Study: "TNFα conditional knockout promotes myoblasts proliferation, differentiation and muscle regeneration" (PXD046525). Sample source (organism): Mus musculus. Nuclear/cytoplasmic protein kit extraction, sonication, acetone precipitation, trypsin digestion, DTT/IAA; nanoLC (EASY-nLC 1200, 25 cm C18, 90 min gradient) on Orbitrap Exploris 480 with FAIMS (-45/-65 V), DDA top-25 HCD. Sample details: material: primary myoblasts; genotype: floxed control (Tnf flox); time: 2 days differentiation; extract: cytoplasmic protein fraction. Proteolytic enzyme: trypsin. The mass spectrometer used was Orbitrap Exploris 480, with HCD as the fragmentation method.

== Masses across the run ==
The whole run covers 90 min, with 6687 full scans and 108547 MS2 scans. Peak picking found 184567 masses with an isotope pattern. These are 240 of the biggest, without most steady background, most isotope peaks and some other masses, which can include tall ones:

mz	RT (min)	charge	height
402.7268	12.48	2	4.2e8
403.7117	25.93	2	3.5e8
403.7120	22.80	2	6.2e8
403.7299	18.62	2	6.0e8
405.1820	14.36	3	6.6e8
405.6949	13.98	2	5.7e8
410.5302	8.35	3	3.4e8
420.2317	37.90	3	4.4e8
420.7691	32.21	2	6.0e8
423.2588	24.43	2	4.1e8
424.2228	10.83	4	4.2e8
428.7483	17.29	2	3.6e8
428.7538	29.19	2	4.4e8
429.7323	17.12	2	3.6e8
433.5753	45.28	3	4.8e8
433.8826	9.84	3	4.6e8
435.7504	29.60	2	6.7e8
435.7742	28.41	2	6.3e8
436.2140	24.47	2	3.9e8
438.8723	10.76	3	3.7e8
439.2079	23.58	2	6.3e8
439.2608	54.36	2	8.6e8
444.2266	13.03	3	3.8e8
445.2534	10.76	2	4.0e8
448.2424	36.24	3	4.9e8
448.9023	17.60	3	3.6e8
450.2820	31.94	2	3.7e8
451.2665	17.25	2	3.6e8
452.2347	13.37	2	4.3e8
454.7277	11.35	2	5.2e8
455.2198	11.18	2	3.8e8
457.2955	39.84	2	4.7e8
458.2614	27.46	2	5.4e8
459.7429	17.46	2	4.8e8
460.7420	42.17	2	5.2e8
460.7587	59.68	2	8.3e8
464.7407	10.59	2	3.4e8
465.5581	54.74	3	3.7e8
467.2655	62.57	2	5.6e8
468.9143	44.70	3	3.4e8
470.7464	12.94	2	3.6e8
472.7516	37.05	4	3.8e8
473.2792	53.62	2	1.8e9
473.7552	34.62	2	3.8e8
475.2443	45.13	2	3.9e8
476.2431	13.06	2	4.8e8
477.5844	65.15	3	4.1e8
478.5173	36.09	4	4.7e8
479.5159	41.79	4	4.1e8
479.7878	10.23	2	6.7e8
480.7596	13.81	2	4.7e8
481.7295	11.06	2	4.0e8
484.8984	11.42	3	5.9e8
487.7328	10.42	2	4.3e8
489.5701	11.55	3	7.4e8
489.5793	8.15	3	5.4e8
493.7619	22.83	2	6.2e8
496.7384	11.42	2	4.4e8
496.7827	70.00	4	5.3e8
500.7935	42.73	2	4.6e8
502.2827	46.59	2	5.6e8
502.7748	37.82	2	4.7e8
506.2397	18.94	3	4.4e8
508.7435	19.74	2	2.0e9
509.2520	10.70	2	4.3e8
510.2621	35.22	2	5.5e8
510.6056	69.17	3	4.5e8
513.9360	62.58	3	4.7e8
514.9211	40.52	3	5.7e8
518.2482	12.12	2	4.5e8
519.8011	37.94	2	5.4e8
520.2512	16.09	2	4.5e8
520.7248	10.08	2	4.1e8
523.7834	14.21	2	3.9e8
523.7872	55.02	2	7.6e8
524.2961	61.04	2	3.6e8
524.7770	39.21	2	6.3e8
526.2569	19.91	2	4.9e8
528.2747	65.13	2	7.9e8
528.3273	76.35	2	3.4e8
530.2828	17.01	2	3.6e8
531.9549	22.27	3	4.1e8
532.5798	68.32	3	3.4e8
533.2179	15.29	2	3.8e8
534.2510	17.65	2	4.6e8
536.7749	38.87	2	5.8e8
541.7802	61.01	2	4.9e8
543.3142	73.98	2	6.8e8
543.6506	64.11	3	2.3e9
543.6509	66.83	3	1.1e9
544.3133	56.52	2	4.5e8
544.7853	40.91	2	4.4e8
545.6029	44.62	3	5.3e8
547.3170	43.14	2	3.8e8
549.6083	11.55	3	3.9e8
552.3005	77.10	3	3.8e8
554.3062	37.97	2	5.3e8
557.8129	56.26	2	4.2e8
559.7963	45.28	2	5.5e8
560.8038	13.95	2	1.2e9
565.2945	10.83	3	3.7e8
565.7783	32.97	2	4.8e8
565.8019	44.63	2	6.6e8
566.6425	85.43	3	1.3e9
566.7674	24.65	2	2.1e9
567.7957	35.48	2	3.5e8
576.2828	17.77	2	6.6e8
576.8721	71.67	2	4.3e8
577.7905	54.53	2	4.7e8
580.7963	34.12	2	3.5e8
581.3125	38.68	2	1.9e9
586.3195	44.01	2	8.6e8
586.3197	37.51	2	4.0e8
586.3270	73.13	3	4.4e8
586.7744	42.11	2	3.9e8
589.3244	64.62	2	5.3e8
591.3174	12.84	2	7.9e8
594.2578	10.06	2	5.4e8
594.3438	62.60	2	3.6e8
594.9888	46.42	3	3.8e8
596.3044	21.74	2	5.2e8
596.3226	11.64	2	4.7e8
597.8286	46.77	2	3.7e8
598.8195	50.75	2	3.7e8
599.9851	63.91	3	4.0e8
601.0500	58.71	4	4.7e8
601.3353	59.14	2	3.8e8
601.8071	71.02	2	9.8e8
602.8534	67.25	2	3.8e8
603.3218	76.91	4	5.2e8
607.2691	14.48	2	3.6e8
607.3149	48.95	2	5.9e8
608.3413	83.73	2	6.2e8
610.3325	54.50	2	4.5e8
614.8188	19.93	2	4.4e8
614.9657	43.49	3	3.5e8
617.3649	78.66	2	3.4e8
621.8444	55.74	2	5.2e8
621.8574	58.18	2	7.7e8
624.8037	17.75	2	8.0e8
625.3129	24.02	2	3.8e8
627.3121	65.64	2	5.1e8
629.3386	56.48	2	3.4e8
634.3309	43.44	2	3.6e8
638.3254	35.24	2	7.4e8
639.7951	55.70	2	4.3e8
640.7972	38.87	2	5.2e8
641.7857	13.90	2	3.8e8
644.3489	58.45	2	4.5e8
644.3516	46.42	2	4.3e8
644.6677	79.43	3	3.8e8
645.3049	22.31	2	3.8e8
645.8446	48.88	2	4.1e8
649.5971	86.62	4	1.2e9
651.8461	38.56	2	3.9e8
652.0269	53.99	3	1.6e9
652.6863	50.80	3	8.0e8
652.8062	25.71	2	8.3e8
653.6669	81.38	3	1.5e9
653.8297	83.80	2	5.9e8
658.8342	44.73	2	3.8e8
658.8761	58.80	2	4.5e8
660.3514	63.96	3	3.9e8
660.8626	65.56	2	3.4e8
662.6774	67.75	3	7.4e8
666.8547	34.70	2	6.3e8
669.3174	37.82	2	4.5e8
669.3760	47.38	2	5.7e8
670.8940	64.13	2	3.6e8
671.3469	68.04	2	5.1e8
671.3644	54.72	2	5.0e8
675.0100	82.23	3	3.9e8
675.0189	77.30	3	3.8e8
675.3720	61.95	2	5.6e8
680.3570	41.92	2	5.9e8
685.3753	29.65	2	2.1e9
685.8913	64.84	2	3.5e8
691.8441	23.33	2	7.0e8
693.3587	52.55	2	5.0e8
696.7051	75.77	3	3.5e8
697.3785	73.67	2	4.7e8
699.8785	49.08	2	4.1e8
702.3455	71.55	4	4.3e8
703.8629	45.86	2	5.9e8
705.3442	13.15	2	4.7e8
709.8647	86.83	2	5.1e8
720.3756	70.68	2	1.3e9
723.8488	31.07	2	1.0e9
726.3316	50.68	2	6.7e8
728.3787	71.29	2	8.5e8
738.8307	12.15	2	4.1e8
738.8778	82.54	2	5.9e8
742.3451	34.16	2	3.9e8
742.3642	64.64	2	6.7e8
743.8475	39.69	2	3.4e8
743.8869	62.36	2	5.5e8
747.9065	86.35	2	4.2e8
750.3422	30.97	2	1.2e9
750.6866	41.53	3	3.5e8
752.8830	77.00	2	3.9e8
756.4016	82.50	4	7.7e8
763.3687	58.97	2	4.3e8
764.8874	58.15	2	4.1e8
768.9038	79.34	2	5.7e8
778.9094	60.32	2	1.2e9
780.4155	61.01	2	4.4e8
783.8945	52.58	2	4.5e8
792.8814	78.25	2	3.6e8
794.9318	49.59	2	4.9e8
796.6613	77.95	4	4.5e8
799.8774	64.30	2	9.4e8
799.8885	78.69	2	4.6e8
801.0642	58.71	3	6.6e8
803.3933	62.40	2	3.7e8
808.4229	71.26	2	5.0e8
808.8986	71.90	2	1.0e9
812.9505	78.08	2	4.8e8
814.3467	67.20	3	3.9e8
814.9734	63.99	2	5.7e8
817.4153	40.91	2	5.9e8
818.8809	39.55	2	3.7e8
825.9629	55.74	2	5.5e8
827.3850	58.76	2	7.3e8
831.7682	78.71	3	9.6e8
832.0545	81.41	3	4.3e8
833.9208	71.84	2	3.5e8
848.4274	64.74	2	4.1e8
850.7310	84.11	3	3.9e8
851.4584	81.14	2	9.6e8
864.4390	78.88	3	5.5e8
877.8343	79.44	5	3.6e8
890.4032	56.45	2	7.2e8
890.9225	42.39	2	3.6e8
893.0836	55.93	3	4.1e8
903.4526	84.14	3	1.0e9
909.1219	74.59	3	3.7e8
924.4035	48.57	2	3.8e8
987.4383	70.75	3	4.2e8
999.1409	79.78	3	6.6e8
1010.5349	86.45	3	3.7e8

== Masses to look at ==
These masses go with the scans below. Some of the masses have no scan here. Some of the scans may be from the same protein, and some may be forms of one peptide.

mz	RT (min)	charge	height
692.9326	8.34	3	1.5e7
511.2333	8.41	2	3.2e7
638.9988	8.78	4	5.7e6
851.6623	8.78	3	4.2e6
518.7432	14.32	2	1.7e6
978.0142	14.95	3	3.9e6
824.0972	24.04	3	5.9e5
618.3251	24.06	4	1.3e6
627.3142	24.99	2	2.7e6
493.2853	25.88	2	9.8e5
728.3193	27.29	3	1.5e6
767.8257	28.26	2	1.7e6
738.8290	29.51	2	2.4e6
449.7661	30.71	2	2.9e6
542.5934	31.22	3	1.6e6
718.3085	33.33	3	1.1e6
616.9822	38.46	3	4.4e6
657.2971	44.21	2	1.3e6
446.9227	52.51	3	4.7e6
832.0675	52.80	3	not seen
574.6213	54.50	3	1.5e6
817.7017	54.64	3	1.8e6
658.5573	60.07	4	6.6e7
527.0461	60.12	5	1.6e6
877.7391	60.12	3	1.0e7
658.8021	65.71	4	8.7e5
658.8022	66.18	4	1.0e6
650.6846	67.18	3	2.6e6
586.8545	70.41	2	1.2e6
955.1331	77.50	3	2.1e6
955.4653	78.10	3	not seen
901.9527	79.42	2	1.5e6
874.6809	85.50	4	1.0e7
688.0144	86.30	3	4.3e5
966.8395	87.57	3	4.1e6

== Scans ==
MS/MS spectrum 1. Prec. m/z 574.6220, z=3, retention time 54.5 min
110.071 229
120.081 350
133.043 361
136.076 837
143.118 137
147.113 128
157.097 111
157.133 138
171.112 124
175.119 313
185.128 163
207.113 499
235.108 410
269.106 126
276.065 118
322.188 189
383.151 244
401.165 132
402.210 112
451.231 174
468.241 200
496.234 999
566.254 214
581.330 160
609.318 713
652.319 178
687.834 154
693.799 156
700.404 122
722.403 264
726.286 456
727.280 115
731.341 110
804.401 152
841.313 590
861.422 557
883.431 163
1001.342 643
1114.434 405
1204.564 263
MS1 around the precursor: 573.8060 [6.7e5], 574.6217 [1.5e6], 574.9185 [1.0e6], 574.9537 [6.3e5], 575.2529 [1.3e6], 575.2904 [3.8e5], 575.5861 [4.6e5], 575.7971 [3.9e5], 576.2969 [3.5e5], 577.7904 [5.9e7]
Top hit: YAIAVN(+0.98)DLGTEYVHR - very likely
Source protein: Glutaminase kidney isoform, mitochondrial (Gls, D3Z7P3)
Peak identities: 175.119 y1, 804.401 y6, 1204.564 y10, 652.319 y11++, 687.834 y12++, 235.108 b2, 207.113 a2, 861.422 precursor++, 401.165 internal-AVN(+0.98)D, 110.071 Imm-H, 136.076 Imm-Y

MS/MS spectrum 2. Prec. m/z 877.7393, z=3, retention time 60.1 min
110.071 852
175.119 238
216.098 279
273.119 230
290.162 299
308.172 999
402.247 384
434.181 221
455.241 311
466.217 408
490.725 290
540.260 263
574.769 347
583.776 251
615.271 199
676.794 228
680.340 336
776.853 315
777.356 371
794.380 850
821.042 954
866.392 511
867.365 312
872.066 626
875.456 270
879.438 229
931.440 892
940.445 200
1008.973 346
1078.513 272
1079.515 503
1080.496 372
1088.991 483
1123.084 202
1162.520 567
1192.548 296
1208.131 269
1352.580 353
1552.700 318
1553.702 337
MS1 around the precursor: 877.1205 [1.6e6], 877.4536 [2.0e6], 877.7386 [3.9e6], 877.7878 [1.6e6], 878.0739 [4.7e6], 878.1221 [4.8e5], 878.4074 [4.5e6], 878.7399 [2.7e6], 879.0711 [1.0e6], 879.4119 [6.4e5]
Top hit: GIHFC(+57.02)HDLVSLC(+57.02)NFHNYDNLR - near certain
Source protein: Glutaminase kidney isoform, mitochondrial (Gls, D3Z7P3)
Peak identities: 175.119 y1, 402.247 y3, 680.340 y5, 794.380 y6, 931.440 y7, 1078.513 y8, 1192.548 y9, 1352.580 y10, 676.794 y10++, 1552.700 y12, 776.853 y12++, 940.445 y15++, 1008.973 y16++, 1088.991 y17++, 1162.520 y18++, 821.042 y19+++, 308.172 b3, 455.241 b4, 615.271 b5, 867.365 b7, 434.181 b7++, 490.725 b8++, 1079.515 b9, 540.260 b9++, 583.776 b10++, 1553.702 b13, 777.356 b13++, 290.162 b3-H2O, 574.769 b10-H2O++, 872.066 precursor-NH3+++, 110.071 Imm-H

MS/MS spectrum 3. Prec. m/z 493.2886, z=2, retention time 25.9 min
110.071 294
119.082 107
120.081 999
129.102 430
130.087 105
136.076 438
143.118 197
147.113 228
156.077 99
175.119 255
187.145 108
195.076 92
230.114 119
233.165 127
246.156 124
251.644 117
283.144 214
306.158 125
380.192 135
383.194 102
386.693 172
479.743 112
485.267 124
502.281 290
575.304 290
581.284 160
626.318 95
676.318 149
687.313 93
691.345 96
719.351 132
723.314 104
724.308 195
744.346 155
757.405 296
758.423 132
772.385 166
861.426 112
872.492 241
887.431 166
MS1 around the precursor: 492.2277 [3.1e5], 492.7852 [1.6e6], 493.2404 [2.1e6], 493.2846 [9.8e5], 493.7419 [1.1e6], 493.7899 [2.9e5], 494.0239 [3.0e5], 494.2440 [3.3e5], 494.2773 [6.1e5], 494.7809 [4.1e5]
Top hit: IN(+0.98)NVAVAVGK - toss-up; INN(+0.98)VAVAVGK - long shot
Source protein: Integral membrane protein GPR180 (Gpr180, Q8BPS4), if the peptide is right
Peak identities, taking the likeliest candidate: 147.113 y1, 872.492 y9, 129.102 y1-H2O, 130.087 y1-NH3

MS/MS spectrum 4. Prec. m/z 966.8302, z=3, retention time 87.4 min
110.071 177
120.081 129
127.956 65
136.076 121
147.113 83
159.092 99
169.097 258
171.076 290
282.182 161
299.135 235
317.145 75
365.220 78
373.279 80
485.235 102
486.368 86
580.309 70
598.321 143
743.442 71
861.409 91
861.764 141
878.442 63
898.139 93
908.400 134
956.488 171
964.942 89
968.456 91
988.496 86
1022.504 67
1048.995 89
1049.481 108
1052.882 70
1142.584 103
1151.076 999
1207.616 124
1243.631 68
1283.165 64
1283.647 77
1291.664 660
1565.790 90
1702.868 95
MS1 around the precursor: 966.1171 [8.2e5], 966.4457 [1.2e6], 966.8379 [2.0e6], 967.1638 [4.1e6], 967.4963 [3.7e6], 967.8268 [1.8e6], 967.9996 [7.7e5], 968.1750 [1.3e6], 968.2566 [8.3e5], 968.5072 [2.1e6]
Top hit: STQPALPEVSSVHSQQMDDLFDILIK - very likely
Source protein: Myocardin-related transcription factor B (Mrtfb, P59759)
Peak identities: 147.113 y1, 373.279 y3, 486.368 y4, 1565.790 y13, 1702.868 y14, 988.496 y17++, 1151.076 y20++, 1207.616 y21++, 1291.664 y23++, 317.145 b3, 485.235 b5, 598.321 b6, 1283.165 y23-NH3++, 171.076 b2-H2O, 299.135 b3-H2O, 580.309 b6-H2O, 169.097 internal-PA, 282.182 internal-PAL, 110.071 Imm-H, 120.081 Imm-F

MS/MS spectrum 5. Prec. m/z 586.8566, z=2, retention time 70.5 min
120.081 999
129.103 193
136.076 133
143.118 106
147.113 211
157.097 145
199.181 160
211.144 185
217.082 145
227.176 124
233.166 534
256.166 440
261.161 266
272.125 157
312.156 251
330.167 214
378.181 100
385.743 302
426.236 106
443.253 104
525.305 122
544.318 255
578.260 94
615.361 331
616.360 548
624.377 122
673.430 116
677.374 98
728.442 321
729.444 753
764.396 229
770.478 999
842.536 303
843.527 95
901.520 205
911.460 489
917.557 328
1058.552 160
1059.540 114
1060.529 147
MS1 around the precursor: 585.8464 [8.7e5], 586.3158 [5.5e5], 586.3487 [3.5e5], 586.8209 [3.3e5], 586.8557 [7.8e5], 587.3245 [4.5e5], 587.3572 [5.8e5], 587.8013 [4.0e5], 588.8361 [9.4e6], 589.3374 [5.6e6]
Top hit: VGVFPSLQVVK - near certain
Source protein: Protein fem-1 homolog A-A (Fem1aa, Q9Z2G1) (or a close relative)
Peak identities: 147.113 y1, 673.430 y6, 770.478 y7, 385.743 y7++, 157.097 b2, 256.166 b3, 129.103 a2, 426.236 internal-PSLQ, 525.305 internal-PSLQV, 624.377 internal-PSLQVV, 120.081 Imm-F

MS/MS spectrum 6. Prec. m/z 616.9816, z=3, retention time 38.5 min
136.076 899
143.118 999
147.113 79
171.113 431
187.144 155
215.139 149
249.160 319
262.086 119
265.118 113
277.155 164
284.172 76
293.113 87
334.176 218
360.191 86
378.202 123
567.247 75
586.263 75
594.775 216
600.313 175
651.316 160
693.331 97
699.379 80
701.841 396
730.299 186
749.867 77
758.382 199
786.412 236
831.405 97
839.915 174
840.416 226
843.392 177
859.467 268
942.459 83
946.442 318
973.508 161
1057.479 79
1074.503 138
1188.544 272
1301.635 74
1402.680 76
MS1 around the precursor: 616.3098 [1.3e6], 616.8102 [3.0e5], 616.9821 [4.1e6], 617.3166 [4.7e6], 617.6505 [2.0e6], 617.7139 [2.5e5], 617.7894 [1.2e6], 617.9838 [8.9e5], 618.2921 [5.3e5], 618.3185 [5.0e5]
Top hit: AVYLTLNQC(+57.02)SVNTTHK - near certain
Source protein: V-type proton ATPase subunit a (Tcirg1, Q91W06)
Peak identities: 147.113 y1, 284.172 y2, 600.313 y5, 699.379 y6, 786.412 y7, 946.442 y8, 1074.503 y9, 1188.544 y10, 594.775 y10++, 1301.635 y11, 651.316 y11++, 1402.680 y12, 701.841 y12++, 758.382 y13++, 839.915 y14++, 171.113 b2, 334.176 b3, 1057.479 y9-NH3, 586.263 y10-NH3++, 693.331 y12-NH3++, 749.867 y13-NH3++, 831.405 y14-NH3++, 143.118 a2, 187.144 internal-LT-CO, 215.139 internal-LT, 249.160 internal-YL-CO, 277.155 internal-YL, 360.191 internal-YLT-H2O, 378.202 internal-YLT, 136.076 Imm-Y, 840.416 y14++ iso1

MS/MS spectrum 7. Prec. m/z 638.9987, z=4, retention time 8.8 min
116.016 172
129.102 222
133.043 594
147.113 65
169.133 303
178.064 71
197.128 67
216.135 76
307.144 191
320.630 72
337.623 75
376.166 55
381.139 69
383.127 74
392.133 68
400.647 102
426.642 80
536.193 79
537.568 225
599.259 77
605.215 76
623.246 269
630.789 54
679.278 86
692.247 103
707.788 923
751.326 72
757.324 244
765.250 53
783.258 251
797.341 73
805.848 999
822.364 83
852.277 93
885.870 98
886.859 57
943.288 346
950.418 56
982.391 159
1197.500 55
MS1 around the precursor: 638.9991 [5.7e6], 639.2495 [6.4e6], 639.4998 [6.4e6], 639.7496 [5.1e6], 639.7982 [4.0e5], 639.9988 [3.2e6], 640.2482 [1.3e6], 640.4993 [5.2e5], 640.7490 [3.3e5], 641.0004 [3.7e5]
Top hit: KSC(+57.02)C(+57.02)SC(+57.02)C(+57.02)PVGC(+57.02)SKC(+57.02)AQGC(+57.02)VC(+57.02)K - near certain
Source protein: Metallothionein-1 (Mt1, P02802)
Peak identities: 147.113 y1, 307.144 y2, 751.326 y6, 822.364 y7, 982.391 y8, 599.259 y10++, 679.278 y11++, 707.788 y12++, 757.324 y13++, 805.848 y14++, 537.568 y14+++, 885.870 y15++, 216.135 b2, 376.166 b3, 536.193 b4, 783.258 b6, 392.133 b6++, 943.288 b7, 129.102 y1-H2O, 797.341 y14-NH3++, 605.215 b5-H2O, 765.250 b6-H2O, 383.127 b6-H2O++, 169.133 internal-PV-CO, 197.128 internal-PV, 133.043 Imm-C(cam)

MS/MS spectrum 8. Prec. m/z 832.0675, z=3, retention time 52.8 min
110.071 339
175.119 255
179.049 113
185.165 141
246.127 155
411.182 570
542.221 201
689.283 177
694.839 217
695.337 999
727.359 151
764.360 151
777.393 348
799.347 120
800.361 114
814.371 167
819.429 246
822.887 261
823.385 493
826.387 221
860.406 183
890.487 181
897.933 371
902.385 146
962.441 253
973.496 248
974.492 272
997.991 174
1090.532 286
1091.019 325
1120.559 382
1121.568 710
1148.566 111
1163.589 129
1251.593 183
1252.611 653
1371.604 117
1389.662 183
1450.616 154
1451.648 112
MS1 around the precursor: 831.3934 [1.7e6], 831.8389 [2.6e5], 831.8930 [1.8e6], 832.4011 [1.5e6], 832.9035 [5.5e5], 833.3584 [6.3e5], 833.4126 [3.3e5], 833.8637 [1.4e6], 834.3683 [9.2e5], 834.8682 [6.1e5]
Top hit: DAQGQSIGHFEFHGDHALLC(+57.02)VR - toss-up
Source protein: Integral membrane protein GPR180 (Gpr180, Q8BPS4), if the peptide is right
Peak identities: 175.119 y1, 727.359 y12++, 897.933 y15++, 997.991 y17++, 1090.532 y19++, 826.387 precursor-NH3+++, 110.071 Imm-H

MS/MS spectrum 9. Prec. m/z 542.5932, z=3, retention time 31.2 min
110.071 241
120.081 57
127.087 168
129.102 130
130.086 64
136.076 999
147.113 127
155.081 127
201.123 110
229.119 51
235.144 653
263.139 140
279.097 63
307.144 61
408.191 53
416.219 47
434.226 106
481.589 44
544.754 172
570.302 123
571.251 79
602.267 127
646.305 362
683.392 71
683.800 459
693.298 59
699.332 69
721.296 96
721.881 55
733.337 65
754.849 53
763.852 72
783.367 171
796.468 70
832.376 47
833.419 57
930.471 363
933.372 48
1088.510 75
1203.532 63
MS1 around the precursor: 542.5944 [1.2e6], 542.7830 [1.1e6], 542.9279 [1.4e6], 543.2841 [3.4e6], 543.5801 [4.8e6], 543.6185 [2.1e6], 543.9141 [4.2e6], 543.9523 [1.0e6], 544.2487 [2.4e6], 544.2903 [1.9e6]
Top hit: VEADHYQLVYTC(+57.02)K - near certain
Source protein: DNL-type zinc finger protein (Dnlz, Q9D113)
Peak identities: 147.113 y1, 307.144 y2, 408.191 y3, 571.251 y4, 699.332 y11++, 763.852 y12++, 229.119 b2, 129.102 y1-H2O, 130.086 y1-NH3, 754.849 y12-H2O++, 201.123 a2, 110.071 Imm-H, 136.076 Imm-Y

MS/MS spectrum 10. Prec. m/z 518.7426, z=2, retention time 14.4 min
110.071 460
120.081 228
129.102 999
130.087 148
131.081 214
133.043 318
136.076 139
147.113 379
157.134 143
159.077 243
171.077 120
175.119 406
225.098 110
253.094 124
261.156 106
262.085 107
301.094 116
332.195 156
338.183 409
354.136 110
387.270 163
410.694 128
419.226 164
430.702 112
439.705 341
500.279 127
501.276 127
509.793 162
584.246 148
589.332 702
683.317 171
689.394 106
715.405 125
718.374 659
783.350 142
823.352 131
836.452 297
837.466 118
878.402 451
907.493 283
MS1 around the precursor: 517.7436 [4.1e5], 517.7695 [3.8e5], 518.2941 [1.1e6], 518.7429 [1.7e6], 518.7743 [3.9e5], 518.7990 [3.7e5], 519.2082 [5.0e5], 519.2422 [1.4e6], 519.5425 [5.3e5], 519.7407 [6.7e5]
Top hit: ASC(+57.02)ESDVLR - near certain
Source protein: Insulin-like growth factor 1 receptor (Igf1r, Q60751)
Peak identities: 175.119 y1, 387.270 y3, 589.332 y5, 718.374 y6, 878.402 y7, 439.705 y7++, 159.077 b2, 430.702 y7-H2O++, 301.094 b3-H2O, 131.081 a2, 133.043 Imm-C(cam)

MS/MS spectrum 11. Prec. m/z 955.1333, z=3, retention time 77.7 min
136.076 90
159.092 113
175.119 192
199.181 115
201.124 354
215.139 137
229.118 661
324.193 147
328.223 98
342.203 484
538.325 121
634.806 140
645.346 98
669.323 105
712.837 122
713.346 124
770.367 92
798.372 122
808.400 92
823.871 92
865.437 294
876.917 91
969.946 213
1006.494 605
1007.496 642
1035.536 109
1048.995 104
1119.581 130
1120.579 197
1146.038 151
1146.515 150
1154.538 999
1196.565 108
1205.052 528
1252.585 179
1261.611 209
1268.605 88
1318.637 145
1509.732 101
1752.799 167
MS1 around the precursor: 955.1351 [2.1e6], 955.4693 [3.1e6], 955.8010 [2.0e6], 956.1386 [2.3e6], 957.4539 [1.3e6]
Top hit: EVIITPNSAWGGEGSLGC(+57.02)GIGYGYLHR - near certain
Source protein: Golgi reassembly-stacking protein 2 (Gorasp2, Q99JX3)
Peak identities: 175.119 y1, 645.346 y5, 808.400 y6, 865.437 y7, 1035.536 y9, 1252.585 y11, 1509.732 y14, 1752.799 y17, 876.917 y17++, 969.946 y18++, 1048.995 y20++, 1154.538 y22++, 1205.052 y23++, 1261.611 y24++, 229.118 b2, 342.203 b3, 1146.038 y22-NH3++, 1196.565 y23-NH3++, 324.193 b3-H2O, 538.325 b5-H2O, 201.124 a2, 215.139 internal-IT, 328.223 internal-IIT, 136.076 Imm-Y, 159.092 Imm-W

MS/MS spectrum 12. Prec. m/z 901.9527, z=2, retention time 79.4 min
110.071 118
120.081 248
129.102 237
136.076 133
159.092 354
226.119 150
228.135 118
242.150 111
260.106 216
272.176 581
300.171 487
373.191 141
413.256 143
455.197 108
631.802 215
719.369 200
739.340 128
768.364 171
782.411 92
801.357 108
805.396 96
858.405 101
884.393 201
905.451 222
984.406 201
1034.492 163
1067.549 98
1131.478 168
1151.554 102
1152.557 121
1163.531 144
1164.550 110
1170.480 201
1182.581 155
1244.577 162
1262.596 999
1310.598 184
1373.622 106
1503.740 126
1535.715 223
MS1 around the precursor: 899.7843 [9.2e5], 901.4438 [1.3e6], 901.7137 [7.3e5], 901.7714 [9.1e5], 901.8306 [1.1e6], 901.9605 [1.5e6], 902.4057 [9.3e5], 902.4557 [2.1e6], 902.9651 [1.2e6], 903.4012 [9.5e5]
Top hit: WILQPC(+57.02)SLDDVDTLK - very likely
Source protein: ADP-ribosylation factor-like protein 15 (Arl15, Q8BGR6)
Peak identities: 805.396 y7, 1262.596 y11, 631.802 y11++, 1503.740 y13, 300.171 b2, 413.256 b3, 129.102 y1-H2O, 1244.577 y11-H2O, 1373.622 y12-NH3, 272.176 a2, 226.119 internal-QP, 242.150 internal-LQ, 159.092 Imm-W

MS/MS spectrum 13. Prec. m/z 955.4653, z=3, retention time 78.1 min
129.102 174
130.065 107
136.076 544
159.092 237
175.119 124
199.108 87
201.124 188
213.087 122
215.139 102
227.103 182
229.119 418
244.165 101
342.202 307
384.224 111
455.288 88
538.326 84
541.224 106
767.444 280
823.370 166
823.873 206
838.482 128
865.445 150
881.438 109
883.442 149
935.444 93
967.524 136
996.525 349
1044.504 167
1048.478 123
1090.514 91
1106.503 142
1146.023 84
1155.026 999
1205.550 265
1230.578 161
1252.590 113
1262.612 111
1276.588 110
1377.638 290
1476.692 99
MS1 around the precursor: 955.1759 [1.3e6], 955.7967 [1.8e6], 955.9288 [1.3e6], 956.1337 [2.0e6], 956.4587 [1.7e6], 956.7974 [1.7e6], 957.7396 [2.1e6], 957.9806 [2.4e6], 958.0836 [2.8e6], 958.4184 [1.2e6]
Relative to scan 11, this peptide measures about 1.00 Da heavier. Shared peaks include that scan's b2, b3, y1 and y11. Shifted by that mass, divided by the ion's charge: scan 11's y22++ to 1155.026, y23++ to 1205.550.
Top hit: EVIITPN(+0.98)SAWGGEGSLGC(+57.02)GIGYGYLHR - likely
Source protein: Golgi reassembly-stacking protein 2 (Gorasp2, Q99JX3), if the peptide is right
Peak identities: 175.119 y1, 1252.590 y11, 1106.503 y21++, 1155.026 y22++, 1205.550 y23++, 229.119 b2, 342.202 b3, 455.288 b4, 1146.023 y22-H2O++, 538.326 b5-H2O, 201.124 a2, 199.108 internal-TP, 213.087 internal-PN(+0.98), 215.139 internal-IT, 136.076 Imm-Y, 159.092 Imm-W

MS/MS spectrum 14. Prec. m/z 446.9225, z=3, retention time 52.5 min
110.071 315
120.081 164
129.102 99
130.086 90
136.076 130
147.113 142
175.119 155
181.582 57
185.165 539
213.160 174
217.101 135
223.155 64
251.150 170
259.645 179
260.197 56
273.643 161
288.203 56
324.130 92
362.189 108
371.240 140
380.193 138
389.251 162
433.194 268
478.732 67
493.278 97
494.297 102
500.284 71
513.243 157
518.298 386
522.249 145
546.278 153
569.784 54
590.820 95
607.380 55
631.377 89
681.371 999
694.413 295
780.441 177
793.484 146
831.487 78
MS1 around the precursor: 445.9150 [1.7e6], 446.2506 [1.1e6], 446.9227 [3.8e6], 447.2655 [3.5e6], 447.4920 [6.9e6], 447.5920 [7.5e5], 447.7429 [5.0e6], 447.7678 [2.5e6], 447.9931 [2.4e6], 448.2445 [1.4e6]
Top hit: HSHALVSLSFLK - near certain
Source protein: Insulin-like growth factor 1 receptor (Igf1r, Q60751)
Peak identities: 147.113 y1, 260.197 y2, 494.297 y4, 607.380 y5, 694.413 y6, 793.484 y7, 181.582 b3++, 433.194 b4, 217.101 b4++, 546.278 b5, 273.643 b5++, 129.102 y1-H2O, 130.086 y1-NH3, 110.071 Imm-H, 120.081 Imm-F
Another precursor seems to contribute: HLEINPDHSIIETLR/4 at m/z 447.49, with 175.119 y1, 251.150 b2, 288.203 y2, 380.193 b3, 389.251 y3, 493.278 b4, 631.377 y5

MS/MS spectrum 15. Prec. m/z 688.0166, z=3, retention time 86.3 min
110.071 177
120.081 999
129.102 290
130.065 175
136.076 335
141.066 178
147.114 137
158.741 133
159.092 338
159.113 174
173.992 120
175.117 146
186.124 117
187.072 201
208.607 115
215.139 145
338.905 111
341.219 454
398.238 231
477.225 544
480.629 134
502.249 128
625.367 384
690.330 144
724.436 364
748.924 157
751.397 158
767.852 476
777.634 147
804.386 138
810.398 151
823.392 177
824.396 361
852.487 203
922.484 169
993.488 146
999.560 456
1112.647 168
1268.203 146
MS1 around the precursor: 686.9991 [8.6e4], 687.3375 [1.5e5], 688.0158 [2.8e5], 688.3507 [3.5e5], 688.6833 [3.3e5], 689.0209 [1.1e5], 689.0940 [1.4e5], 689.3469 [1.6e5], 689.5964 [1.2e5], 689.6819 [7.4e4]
Top hit: ADSEYPTWLFQVNLGPPK - near certain
Source protein: Large ribosomal subunit protein mL54 (Mrpl54, Q9CPW3)
Peak identities: 147.114 y1, 341.219 y3, 398.238 y4, 625.367 y6, 724.436 y7, 852.487 y8, 999.560 y9, 1112.647 y10, 748.924 y13++, 187.072 b2, 129.102 y1-H2O, 120.081 Imm-F, 136.076 Imm-Y, 159.092 Imm-W

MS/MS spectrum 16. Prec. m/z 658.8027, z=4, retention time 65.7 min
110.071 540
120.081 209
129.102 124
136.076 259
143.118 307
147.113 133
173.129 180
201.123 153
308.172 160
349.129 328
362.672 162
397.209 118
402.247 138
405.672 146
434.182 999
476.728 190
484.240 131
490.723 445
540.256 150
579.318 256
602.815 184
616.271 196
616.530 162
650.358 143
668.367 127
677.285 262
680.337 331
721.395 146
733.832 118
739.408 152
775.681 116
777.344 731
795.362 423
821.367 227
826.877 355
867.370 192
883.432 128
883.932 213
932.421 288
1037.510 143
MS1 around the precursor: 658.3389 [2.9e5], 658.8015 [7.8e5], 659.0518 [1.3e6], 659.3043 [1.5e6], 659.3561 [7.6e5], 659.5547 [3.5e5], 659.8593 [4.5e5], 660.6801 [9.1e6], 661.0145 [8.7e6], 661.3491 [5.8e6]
Against scan 2, the neutral mass is about 0.99 Da heavier. Shared peaks include that scan's b3, b7, b7++, b8++, b9++, b13++, y3 and y5. Moved by the same mass, divided by the ion's charge: scan 2's y6 to 795.362, y7 to 932.421, y10++ to 677.285, y19+++ to 821.367.
Top hit: GIHFC(+57.02)HDLVSLC(+57.02)NFHN(+0.98)YDNLR - near certain
Source protein: Glutaminase kidney isoform, mitochondrial (Gls, D3Z7P3)
Peak identities: 402.247 y3, 680.337 y5, 795.362 y6, 932.421 y7, 677.285 y10++, 733.832 y11++, 826.877 y13++, 883.432 y14++, 775.681 y18+++, 821.367 y19+++, 616.271 y19++++, 308.172 b3, 867.370 b7, 434.182 b7++, 490.723 b8++, 540.256 b9++, 777.344 b13++, 143.118 a2, 173.129 internal-SL-CO, 201.123 internal-SL, 110.071 Imm-H, 120.081 Imm-F, 136.076 Imm-Y, 883.932 y14++ iso1

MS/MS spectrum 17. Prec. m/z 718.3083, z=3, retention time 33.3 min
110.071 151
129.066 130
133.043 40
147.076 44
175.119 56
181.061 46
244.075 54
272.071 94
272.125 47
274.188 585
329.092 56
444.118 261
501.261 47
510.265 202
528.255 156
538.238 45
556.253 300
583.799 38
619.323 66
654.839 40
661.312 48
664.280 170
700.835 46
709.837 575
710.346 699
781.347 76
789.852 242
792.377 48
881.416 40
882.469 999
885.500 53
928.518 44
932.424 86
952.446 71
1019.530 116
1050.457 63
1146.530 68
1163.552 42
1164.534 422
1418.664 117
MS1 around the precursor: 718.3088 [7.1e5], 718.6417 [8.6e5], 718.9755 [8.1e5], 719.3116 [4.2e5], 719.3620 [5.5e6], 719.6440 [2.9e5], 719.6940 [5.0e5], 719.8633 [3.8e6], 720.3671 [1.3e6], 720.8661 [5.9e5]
Top hit: EC(+57.02)GDLC(+57.02)PGTLEEKPMC(+57.02)EK - very likely
Source protein: Insulin-like growth factor 1 receptor (Igf1r, Q60751)
Peak identities: 664.280 y5, 792.377 y6, 1050.457 y8, 1163.552 y9, 661.312 y11++, 1418.664 y12, 709.837 y12++, 789.852 y13++, 932.424 y16++, 700.835 y12-H2O++, 781.347 y13-NH3++, 272.071 b2-H2O, 329.092 b3-H2O, 444.118 b4-H2O, 133.043 Imm-C(cam)

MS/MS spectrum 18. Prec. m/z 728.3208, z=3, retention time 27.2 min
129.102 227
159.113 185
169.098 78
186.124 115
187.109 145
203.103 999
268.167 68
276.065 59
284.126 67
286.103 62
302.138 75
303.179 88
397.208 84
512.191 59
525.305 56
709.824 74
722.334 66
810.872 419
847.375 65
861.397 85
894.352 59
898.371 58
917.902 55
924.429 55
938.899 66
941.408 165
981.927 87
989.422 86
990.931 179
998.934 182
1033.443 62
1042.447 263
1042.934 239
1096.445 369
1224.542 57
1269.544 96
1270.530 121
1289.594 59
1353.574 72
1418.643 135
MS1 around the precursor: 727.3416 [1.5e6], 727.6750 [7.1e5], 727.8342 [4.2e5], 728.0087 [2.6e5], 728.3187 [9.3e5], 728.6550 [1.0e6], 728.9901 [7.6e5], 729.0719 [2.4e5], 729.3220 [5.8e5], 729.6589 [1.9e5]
Top hit: VSDC(+57.02)TPAVEKPVSDADASEPS, carrying a sodium ion in place of a proton (+21.982 Da) at an undetermined site - very likely
Source protein: Golgi reassembly-stacking protein 2 (Gorasp2, Q99JX3)
Peak identities: 203.103 y2, 1096.445 y11, 1224.542 y12, 1353.574 y13, 810.872 y16++, 861.397 y17++, 941.408 y18++, 998.934 y19++, 1042.447 y20++, 187.109 b2, 302.138 b3, 847.375 b16++, 990.931 b19++, 1033.443 y20-H2O++, 169.098 b2-H2O, 284.126 b3-H2O, 917.902 b18-NH3++, 981.927 b19-H2O++, 159.113 a2, 268.167 internal-PAV, 276.065 internal-DC(+57.02), 397.208 internal-PAVE, 525.305 internal-PAVEK

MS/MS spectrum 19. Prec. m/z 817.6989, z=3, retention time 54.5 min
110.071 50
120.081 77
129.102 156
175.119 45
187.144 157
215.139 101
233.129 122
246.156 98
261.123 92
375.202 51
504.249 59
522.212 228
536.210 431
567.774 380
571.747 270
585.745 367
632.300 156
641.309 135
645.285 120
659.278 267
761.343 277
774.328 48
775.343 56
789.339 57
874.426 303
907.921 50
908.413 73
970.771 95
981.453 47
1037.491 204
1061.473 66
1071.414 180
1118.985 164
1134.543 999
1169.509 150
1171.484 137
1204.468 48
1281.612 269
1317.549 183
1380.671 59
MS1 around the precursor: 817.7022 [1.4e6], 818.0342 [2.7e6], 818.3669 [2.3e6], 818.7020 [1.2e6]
Top hit: ITDC(+57.02)FHC(+57.02)HVFPYLEQEEAR - near certain
Source protein: V-type proton ATPase subunit a (Tcirg1, Q91W06)
Peak identities: 175.119 y1, 246.156 y2, 375.202 y3, 632.300 y5, 761.343 y6, 874.426 y7, 1037.491 y8, 1134.543 y9, 567.774 y9++, 1281.612 y10, 641.309 y10++, 1380.671 y11, 907.921 y14++, 981.453 y15++, 1061.473 y16++, 1118.985 y17++, 1169.509 y18++, 215.139 b2, 774.328 b6, 1071.414 b8, 536.210 b8++, 585.745 b9++, 1317.549 b10, 659.278 b10++, 789.339 b12++, 187.144 a2, 233.129 internal-PY-CO, 261.123 internal-PY, 110.071 Imm-H, 120.081 Imm-F

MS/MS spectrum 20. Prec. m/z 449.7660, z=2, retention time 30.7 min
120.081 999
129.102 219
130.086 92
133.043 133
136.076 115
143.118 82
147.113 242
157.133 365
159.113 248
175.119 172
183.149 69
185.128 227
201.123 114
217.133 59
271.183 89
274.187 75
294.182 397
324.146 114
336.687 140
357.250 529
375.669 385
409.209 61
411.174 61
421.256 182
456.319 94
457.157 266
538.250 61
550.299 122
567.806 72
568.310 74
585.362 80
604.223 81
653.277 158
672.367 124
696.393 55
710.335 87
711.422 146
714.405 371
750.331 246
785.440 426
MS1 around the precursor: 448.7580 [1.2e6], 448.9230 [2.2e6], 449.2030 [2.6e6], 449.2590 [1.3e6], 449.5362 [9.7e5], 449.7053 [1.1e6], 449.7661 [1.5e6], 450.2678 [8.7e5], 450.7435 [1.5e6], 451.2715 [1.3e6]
Top hit: LAEEVPLK - near certain
Source protein: Insulin-like growth factor 2 mRNA-binding protein 2 (Igf2bp2, Q5SF07)
Peak identities: 147.113 y1, 357.250 y3, 456.319 y4, 585.362 y5, 714.405 y6, 785.440 y7, 185.128 b2, 129.102 y1-H2O, 130.086 y1-NH3, 696.393 y6-H2O, 157.133 a2

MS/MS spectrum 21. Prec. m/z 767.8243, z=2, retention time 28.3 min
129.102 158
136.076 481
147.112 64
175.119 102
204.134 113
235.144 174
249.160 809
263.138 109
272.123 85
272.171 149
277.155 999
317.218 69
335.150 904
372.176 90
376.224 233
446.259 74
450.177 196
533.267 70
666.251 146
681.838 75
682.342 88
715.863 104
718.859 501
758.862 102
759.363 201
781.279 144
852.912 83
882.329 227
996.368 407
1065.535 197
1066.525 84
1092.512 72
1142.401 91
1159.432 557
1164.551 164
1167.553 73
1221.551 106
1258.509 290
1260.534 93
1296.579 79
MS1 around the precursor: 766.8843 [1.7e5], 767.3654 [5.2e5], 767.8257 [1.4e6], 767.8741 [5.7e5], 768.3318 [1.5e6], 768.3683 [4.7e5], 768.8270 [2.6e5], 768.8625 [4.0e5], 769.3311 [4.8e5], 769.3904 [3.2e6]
Top hit: LYVYNTDTDN(+0.98)C(+57.02)R - very likely
Source protein: Golgi reassembly-stacking protein 2 (Gorasp2, Q99JX3)
Peak identities: 175.119 y1, 335.150 y2, 450.177 y3, 666.251 y5, 781.279 y6, 882.329 y7, 996.368 y8, 1159.432 y9, 1258.509 y10, 277.155 b2, 376.224 b3, 1142.401 y9-NH3, 249.160 a2, 235.144 internal-YV-CO, 263.138 internal-YV, 136.076 Imm-Y

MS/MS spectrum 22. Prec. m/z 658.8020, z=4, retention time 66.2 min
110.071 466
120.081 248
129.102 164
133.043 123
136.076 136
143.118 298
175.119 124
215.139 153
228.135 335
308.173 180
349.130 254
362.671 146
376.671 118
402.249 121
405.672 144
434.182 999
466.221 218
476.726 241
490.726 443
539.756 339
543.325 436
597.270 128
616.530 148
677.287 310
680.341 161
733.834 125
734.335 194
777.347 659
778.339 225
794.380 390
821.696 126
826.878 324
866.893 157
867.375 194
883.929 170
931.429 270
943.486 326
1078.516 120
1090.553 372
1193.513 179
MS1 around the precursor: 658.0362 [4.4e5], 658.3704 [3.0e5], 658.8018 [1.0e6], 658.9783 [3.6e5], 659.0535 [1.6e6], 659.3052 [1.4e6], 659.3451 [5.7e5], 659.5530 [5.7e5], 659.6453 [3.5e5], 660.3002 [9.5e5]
Same precursor as scan 16. A modification may sit on another residue here, which would move the fragments between the two sites. Shared peaks include that scan's b3, b7++, b8++, y3, y5, y10++, y11++ and y13++.
Top hit: GIHFC(+57.02)HDLVSLC(+57.02)N(+0.98)FHNYDNLR - near certain
Source protein: Glutaminase kidney isoform, mitochondrial (Gls, D3Z7P3)
Peak identities: 175.119 y1, 402.249 y3, 680.341 y5, 794.380 y6, 931.429 y7, 466.221 y7++, 1078.516 y8, 539.756 y8++, 1193.513 y9, 597.270 y9++, 677.287 y10++, 733.834 y11++, 777.347 y12++, 826.878 y13++, 308.173 b3, 376.671 b6++, 434.182 b7++, 490.726 b8++, 143.118 a2, 228.135 internal-NL, 110.071 Imm-H, 120.081 Imm-F, 133.043 Imm-C(cam), 136.076 Imm-Y, 734.335 y11++ iso1

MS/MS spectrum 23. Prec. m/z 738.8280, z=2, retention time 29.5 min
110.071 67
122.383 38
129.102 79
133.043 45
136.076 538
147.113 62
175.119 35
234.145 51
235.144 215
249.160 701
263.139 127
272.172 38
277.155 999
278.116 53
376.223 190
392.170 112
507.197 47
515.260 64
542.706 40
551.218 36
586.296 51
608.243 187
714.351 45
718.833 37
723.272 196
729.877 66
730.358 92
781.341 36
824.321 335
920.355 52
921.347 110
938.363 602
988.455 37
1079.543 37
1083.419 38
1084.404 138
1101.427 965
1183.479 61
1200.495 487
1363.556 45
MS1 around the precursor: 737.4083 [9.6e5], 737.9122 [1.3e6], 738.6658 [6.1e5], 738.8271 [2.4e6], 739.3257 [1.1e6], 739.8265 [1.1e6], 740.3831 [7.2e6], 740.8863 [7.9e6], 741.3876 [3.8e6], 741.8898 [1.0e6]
Against scan 21, this peptide measures about 57.99 Da lighter. Shared peaks include scan 21's b2, b3 and y1. Moved by the same mass: that scan's y6 to 723.272, y7 to 824.321, y8 to 938.363, y9 to 1101.427, y10 to 1200.495.
Top hit: LYVYNTDTDNCR - near certain
Source protein: Golgi reassembly-stacking protein 2 (Gorasp2, Q99JX3)
Peak identities: 175.119 y1, 392.170 y3, 507.197 y4, 608.243 y5, 723.272 y6, 824.321 y7, 938.363 y8, 1101.427 y9, 551.218 y9++, 1200.495 y10, 1363.556 y11, 277.155 b2, 376.223 b3, 920.355 y8-H2O, 1083.419 y9-H2O, 1084.404 y9-NH3, 542.706 y9-NH3++, 1183.479 y10-NH3, 249.160 a2, 235.144 internal-YV-CO, 263.139 internal-YV, 278.116 internal-YN, 136.076 Imm-Y

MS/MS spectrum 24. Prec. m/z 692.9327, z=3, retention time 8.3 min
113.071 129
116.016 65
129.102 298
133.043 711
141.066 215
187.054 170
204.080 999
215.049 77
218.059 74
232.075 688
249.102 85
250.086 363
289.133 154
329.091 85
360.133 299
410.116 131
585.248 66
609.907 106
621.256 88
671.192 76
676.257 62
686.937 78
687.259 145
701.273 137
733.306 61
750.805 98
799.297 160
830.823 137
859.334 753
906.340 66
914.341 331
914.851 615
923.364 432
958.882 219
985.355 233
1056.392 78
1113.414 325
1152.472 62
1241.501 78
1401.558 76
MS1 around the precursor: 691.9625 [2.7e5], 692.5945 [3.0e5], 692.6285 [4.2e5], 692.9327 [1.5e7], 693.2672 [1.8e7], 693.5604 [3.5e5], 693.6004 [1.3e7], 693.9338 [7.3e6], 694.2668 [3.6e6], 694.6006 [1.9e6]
Top hit: C(+57.02)AQGC(+57.02)VC(+57.02)KGAADKC(+57.02)TC(+57.02)C(+57.02)A - near certain
Source protein: Metallothionein-1 (Mt1, P02802)
Peak identities: 250.086 y2, 410.116 y3, 671.192 y5, 799.297 y6, 985.355 y8, 1056.392 y9, 1113.414 y10, 1241.501 y11, 621.256 y11++, 701.273 y12++, 750.805 y13++, 830.823 y14++, 859.334 y15++, 923.364 y16++, 958.882 y17++, 232.075 b2, 360.133 b3, 676.257 b6, 914.851 y16-NH3++, 133.043 a1, 204.080 a2, 686.937 precursor-H2O+++, 687.259 precursor-NH3+++, 218.059 internal-GC(+57.02), 289.133 internal-C(+57.02)K

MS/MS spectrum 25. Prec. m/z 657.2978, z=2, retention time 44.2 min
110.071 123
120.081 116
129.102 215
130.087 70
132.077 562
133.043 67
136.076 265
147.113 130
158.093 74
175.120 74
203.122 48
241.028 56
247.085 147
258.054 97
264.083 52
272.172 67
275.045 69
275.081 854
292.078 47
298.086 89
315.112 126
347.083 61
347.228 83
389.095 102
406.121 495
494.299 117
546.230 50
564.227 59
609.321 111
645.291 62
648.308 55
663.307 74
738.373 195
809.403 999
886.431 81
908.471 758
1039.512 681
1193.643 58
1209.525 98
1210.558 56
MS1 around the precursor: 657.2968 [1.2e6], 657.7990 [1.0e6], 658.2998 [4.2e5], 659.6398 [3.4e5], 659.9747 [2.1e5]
Top hit: NC(+57.02)MVAEDFTVK - near certain
Source protein: Insulin-like growth factor 1 receptor (Igf1r, Q60751)
Peak identities: 147.113 y1, 347.228 y3, 494.299 y4, 609.321 y5, 738.373 y6, 809.403 y7, 908.471 y8, 1039.512 y9, 275.081 b2, 406.121 b3, 129.102 y1-H2O, 130.087 y1-NH3, 258.054 b2-NH3, 389.095 b3-NH3, 247.085 a2, 264.083 internal-C(+57.02)M-CO, 292.078 internal-C(+57.02)M, 120.081 Imm-F, 133.043 Imm-C(cam)

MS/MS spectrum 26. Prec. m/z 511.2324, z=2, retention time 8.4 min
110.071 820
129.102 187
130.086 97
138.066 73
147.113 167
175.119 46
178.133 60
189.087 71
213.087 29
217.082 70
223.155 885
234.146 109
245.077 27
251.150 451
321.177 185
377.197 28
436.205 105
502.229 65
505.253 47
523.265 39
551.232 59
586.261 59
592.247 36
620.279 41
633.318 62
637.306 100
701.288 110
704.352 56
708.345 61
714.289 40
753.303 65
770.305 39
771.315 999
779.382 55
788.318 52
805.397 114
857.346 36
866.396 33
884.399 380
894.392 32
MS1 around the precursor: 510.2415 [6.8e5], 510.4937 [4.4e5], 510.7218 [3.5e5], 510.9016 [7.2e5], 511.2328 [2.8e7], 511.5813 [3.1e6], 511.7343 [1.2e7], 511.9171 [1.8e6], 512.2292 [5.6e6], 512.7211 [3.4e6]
Top hit: HIGYDDSSK - near certain
Source protein: S-adenosylmethionine synthase isoform type-2 (Mat2a, Q3THS6)
Peak identities: 147.113 y1, 234.146 y2, 321.177 y3, 436.205 y4, 551.232 y5, 714.289 y6, 771.315 y7, 884.399 y8, 251.150 b2, 586.261 b5, 701.288 b6, 788.318 b7, 129.102 y1-H2O, 130.086 y1-NH3, 753.303 y7-H2O, 866.396 y8-H2O, 770.305 b7-H2O, 857.346 b8-H2O, 223.155 a2, 502.229 precursor-H2O++, 110.071 Imm-H
Another precursor seems to contribute: EDAANNYAR/2 at m/z 512.23, with 175.119 y1, 245.077 b2, 523.265 y4, 637.306 y5, 708.345 y6, 779.382 y7

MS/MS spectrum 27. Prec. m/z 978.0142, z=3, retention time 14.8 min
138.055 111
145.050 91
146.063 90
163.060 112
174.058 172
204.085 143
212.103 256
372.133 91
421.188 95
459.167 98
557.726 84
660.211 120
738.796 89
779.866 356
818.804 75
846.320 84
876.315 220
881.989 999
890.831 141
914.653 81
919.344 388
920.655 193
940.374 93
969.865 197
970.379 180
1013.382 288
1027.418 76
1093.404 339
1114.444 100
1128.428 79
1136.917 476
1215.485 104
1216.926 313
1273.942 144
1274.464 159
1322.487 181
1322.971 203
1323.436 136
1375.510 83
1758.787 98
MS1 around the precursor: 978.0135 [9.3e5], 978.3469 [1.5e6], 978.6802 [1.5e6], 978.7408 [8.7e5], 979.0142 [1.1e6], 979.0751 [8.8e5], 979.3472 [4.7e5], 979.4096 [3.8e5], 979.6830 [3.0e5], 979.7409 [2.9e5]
Top hit: (+42.01)-MDPNC(+57.02)SC(+57.02)STGGSC(+57.02)TC(+57.02)TSSC(+57.02)AC(+57.02)KNC(+57.02)K - near certain
Source protein: Metallothionein-1 (Mt1, P02802)
Peak identities: 421.188 y3, 940.374 y7, 1027.418 y8, 1114.444 y9, 557.726 y9++, 1215.485 y10, 1375.510 y11, 738.796 y12++, 818.804 y13++, 890.831 y15++, 919.344 y16++, 969.865 y17++, 1013.382 y18++, 1093.404 y19++, 1136.917 y20++, 1216.926 y21++, 1273.942 y22++, 1322.487 y23++, 881.989 y23+++, 174.058 b1, 660.211 b5, 146.063 a1, 212.103 internal-PN, 372.133 internal-PNC(+57.02), 459.167 internal-PNC(+57.02)S

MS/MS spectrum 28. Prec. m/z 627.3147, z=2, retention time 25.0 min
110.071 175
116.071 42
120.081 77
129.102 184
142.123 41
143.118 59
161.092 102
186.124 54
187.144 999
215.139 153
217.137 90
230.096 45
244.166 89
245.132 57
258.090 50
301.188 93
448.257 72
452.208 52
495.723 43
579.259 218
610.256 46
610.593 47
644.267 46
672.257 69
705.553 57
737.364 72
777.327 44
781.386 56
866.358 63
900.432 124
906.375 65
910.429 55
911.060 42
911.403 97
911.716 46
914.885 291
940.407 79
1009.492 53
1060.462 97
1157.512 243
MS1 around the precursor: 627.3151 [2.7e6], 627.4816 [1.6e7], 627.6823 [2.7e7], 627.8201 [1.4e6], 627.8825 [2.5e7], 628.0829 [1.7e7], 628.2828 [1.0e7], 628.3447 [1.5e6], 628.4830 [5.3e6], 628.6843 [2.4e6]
Top hit: MLVEYTQNQK - very likely
Source protein: Regulation of nuclear pre-mRNA domain-containing protein 1B (Rprd1b, Q9CSU0)
Peak identities: 781.386 y6, 910.429 y7, 1009.492 y8, 245.132 b2, 737.364 b6, 129.102 y1-H2O, 217.137 a2
Another precursor seems to contribute: TLTSGGHAEHEGKPYC(+57.02)NHPC(+57.02)YSAMFGPK/5 at m/z 627.48, with 215.139 b2, 244.166 y2, 301.188 y3, 448.257 y4, 900.432 y8, 1060.462 y9, 1157.512 y10

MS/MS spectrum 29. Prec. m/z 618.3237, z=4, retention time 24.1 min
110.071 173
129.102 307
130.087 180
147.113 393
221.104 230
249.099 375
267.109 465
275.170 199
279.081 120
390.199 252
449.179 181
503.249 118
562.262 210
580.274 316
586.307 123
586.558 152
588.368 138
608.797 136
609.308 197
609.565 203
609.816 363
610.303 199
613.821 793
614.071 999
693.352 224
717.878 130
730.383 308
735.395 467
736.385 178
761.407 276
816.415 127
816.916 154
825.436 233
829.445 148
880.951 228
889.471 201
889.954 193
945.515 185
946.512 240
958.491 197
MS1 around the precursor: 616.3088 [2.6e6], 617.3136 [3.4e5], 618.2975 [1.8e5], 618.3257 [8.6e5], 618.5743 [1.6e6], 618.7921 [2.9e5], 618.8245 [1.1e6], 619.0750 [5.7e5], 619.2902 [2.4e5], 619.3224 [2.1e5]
Top hit: EHAELLQQSHSHKDEILQTVK - very likely
Source protein: E3 ubiquitin-protein ligase LRSAM1 (Lrsam1, Q80ZI6)
Peak identities: 147.113 y1, 588.368 y5, 945.515 y8, 717.878 y12++, 761.407 y13++, 825.436 y14++, 889.471 y15++, 735.395 y19+++, 267.109 b2, 580.274 b5, 693.352 b6, 129.102 y1-H2O, 130.087 y1-NH3, 816.415 y14-H2O++, 816.916 y14-NH3++, 880.951 y15-NH3++, 249.099 b2-H2O, 449.179 b4-H2O, 562.262 b5-H2O, 613.821 precursor-H2O++++, 614.071 precursor-NH3++++, 110.071 Imm-H

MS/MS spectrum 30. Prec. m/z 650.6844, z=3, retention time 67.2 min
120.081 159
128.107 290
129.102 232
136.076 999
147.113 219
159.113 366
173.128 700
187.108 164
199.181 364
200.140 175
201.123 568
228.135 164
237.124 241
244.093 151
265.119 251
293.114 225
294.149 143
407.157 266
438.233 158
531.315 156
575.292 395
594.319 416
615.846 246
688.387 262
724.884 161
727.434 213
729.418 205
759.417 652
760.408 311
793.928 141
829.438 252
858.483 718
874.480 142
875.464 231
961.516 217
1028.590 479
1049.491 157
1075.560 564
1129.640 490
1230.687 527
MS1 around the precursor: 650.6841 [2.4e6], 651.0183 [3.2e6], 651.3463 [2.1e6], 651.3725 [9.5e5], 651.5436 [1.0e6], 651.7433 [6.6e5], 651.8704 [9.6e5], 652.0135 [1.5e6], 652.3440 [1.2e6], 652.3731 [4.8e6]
Top hit: VTYENLTTGIVAIHSGFK - near certain
Source protein: 2-methoxy-6-polyprenyl-1,4-benzoquinol methylase, mitochondrial (Coq5, Q9CXI0)
Peak identities: 147.113 y1, 438.233 y4, 575.292 y5, 688.387 y6, 759.417 y7, 858.483 y8, 1028.590 y10, 1129.640 y11, 1230.687 y12, 615.846 y12++, 729.418 y14++, 793.928 y15++, 875.464 y16++, 201.123 b2, 129.102 y1-H2O, 173.128 a2, 200.140 internal-NL-CO, 228.135 internal-NL, 237.124 internal-TY-CO, 244.093 internal-EN, 265.119 internal-TY, 293.114 internal-YE, 407.157 internal-YEN, 120.081 Imm-F, 136.076 Imm-Y

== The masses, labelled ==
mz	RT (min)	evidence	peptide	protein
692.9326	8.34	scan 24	C(+57.02)AQGC(+57.02)VC(+57.02)KGAADKC(+57.02)TC(+57.02)C(+57.02)A	Mt1
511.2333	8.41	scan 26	HIGYDDSSK	Mat2a
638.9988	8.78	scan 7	KSC(+57.02)C(+57.02)SC(+57.02)C(+57.02)PVGC(+57.02)SKC(+57.02)AQGC(+57.02)VC(+57.02)K	Mt1
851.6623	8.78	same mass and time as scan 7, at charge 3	KSC(+57.02)C(+57.02)SC(+57.02)C(+57.02)PVGC(+57.02)SKC(+57.02)AQGC(+57.02)VC(+57.02)K	Mt1
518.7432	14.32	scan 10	ASC(+57.02)ESDVLR	Igf1r
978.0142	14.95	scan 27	(+42.01)-MDPNC(+57.02)SC(+57.02)STGGSC(+57.02)TC(+57.02)TSSC(+57.02)AC(+57.02)KNC(+57.02)K	Mt1
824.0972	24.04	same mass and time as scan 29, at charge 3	EHAELLQQSHSHKDEILQTVK	Lrsam1
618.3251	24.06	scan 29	EHAELLQQSHSHKDEILQTVK	Lrsam1
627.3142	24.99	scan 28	MLVEYTQNQK	Rprd1b
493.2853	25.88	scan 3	IN(+0.98)NVAVAVGK (only a guess)	Gpr180, if the peptide is right
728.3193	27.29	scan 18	VSDC(+57.02)TPAVEKPVSDADASEPS + a sodium ion in place of a proton (+21.982 Da) (site open)	Gorasp2
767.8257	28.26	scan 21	LYVYNTDTDN(+0.98)C(+57.02)R	Gorasp2
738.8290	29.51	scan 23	LYVYNTDTDNCR	Gorasp2
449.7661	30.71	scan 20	LAEEVPLK	Igf2bp2
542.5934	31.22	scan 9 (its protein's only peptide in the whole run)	VEADHYQLVYTC(+57.02)K	Dnlz (rests on one peptide)
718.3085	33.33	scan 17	EC(+57.02)GDLC(+57.02)PGTLEEKPMC(+57.02)EK	Igf1r
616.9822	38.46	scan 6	AVYLTLNQC(+57.02)SVNTTHK	Tcirg1
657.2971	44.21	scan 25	NC(+57.02)MVAEDFTVK	Igf1r
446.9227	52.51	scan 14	HSHALVSLSFLK	Igf1r
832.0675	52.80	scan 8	DAQGQSIGHFEFHGDHALLC(+57.02)VR (uncertain)	Gpr180, if the peptide is right
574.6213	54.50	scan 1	YAIAVN(+0.98)DLGTEYVHR	Gls
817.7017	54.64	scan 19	ITDC(+57.02)FHC(+57.02)HVFPYLEQEEAR	Tcirg1
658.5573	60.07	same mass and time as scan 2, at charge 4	GIHFC(+57.02)HDLVSLC(+57.02)NFHNYDNLR	Gls
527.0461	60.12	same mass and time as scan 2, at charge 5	GIHFC(+57.02)HDLVSLC(+57.02)NFHNYDNLR	Gls
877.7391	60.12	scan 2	GIHFC(+57.02)HDLVSLC(+57.02)NFHNYDNLR	Gls
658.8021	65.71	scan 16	GIHFC(+57.02)HDLVSLC(+57.02)NFHN(+0.98)YDNLR	Gls
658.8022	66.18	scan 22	GIHFC(+57.02)HDLVSLC(+57.02)N(+0.98)FHNYDNLR	Gls
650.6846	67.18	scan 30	VTYENLTTGIVAIHSGFK	Coq5
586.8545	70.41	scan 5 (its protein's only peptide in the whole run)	VGVFPSLQVVK	Fem1aa (or a close relative) (rests on one peptide)
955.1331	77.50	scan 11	EVIITPNSAWGGEGSLGC(+57.02)GIGYGYLHR	Gorasp2
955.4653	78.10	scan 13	EVIITPN(+0.98)SAWGGEGSLGC(+57.02)GIGYGYLHR (uncertain)	Gorasp2, if the peptide is right
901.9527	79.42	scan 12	WILQPC(+57.02)SLDDVDTLK	Arl15
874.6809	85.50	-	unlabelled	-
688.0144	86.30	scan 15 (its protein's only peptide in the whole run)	ADSEYPTWLFQVNLGPPK	Mrpl54 (rests on one peptide)
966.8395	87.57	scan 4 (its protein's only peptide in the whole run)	STQPALPEVSSVHSQQMDDLFDILIK	Mrtfb (rests on one peptide)

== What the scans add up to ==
- Scans 1, 2, 16 and 22: 2 peptides of Glutaminase kidney isoform, mitochondrial (Gls, D3Z7P3). These scans cover residues 298-312 and 519-539 of its 674 residues.
- Scans 6 and 19: 2 peptides of V-type proton ATPase subunit a (Tcirg1, Q91W06). These scans cover residues 236-254 and 302-317 of its 834 residues.
- Scans 7, 24 and 27: 3 peptides of Metallothionein-1 (Mt1, P02802). These scans cover residues 1-25 and 31-61 of its 61 residues.
- Scans 10, 14, 17 and 25: 4 peptides of Insulin-like growth factor 1 receptor (Igf1r, Q60751). These scans cover residues 177-194, 393-404, 487-495 and 1142-1152 of its 1373 residues.
- Scans 11, 18, 21 and 23: 3 peptides of Golgi reassembly-stacking protein 2 (Gorasp2, Q99JX3). These scans cover residues 163-201 and 431-451 of its 451 residues. Scan 13 may belong here too.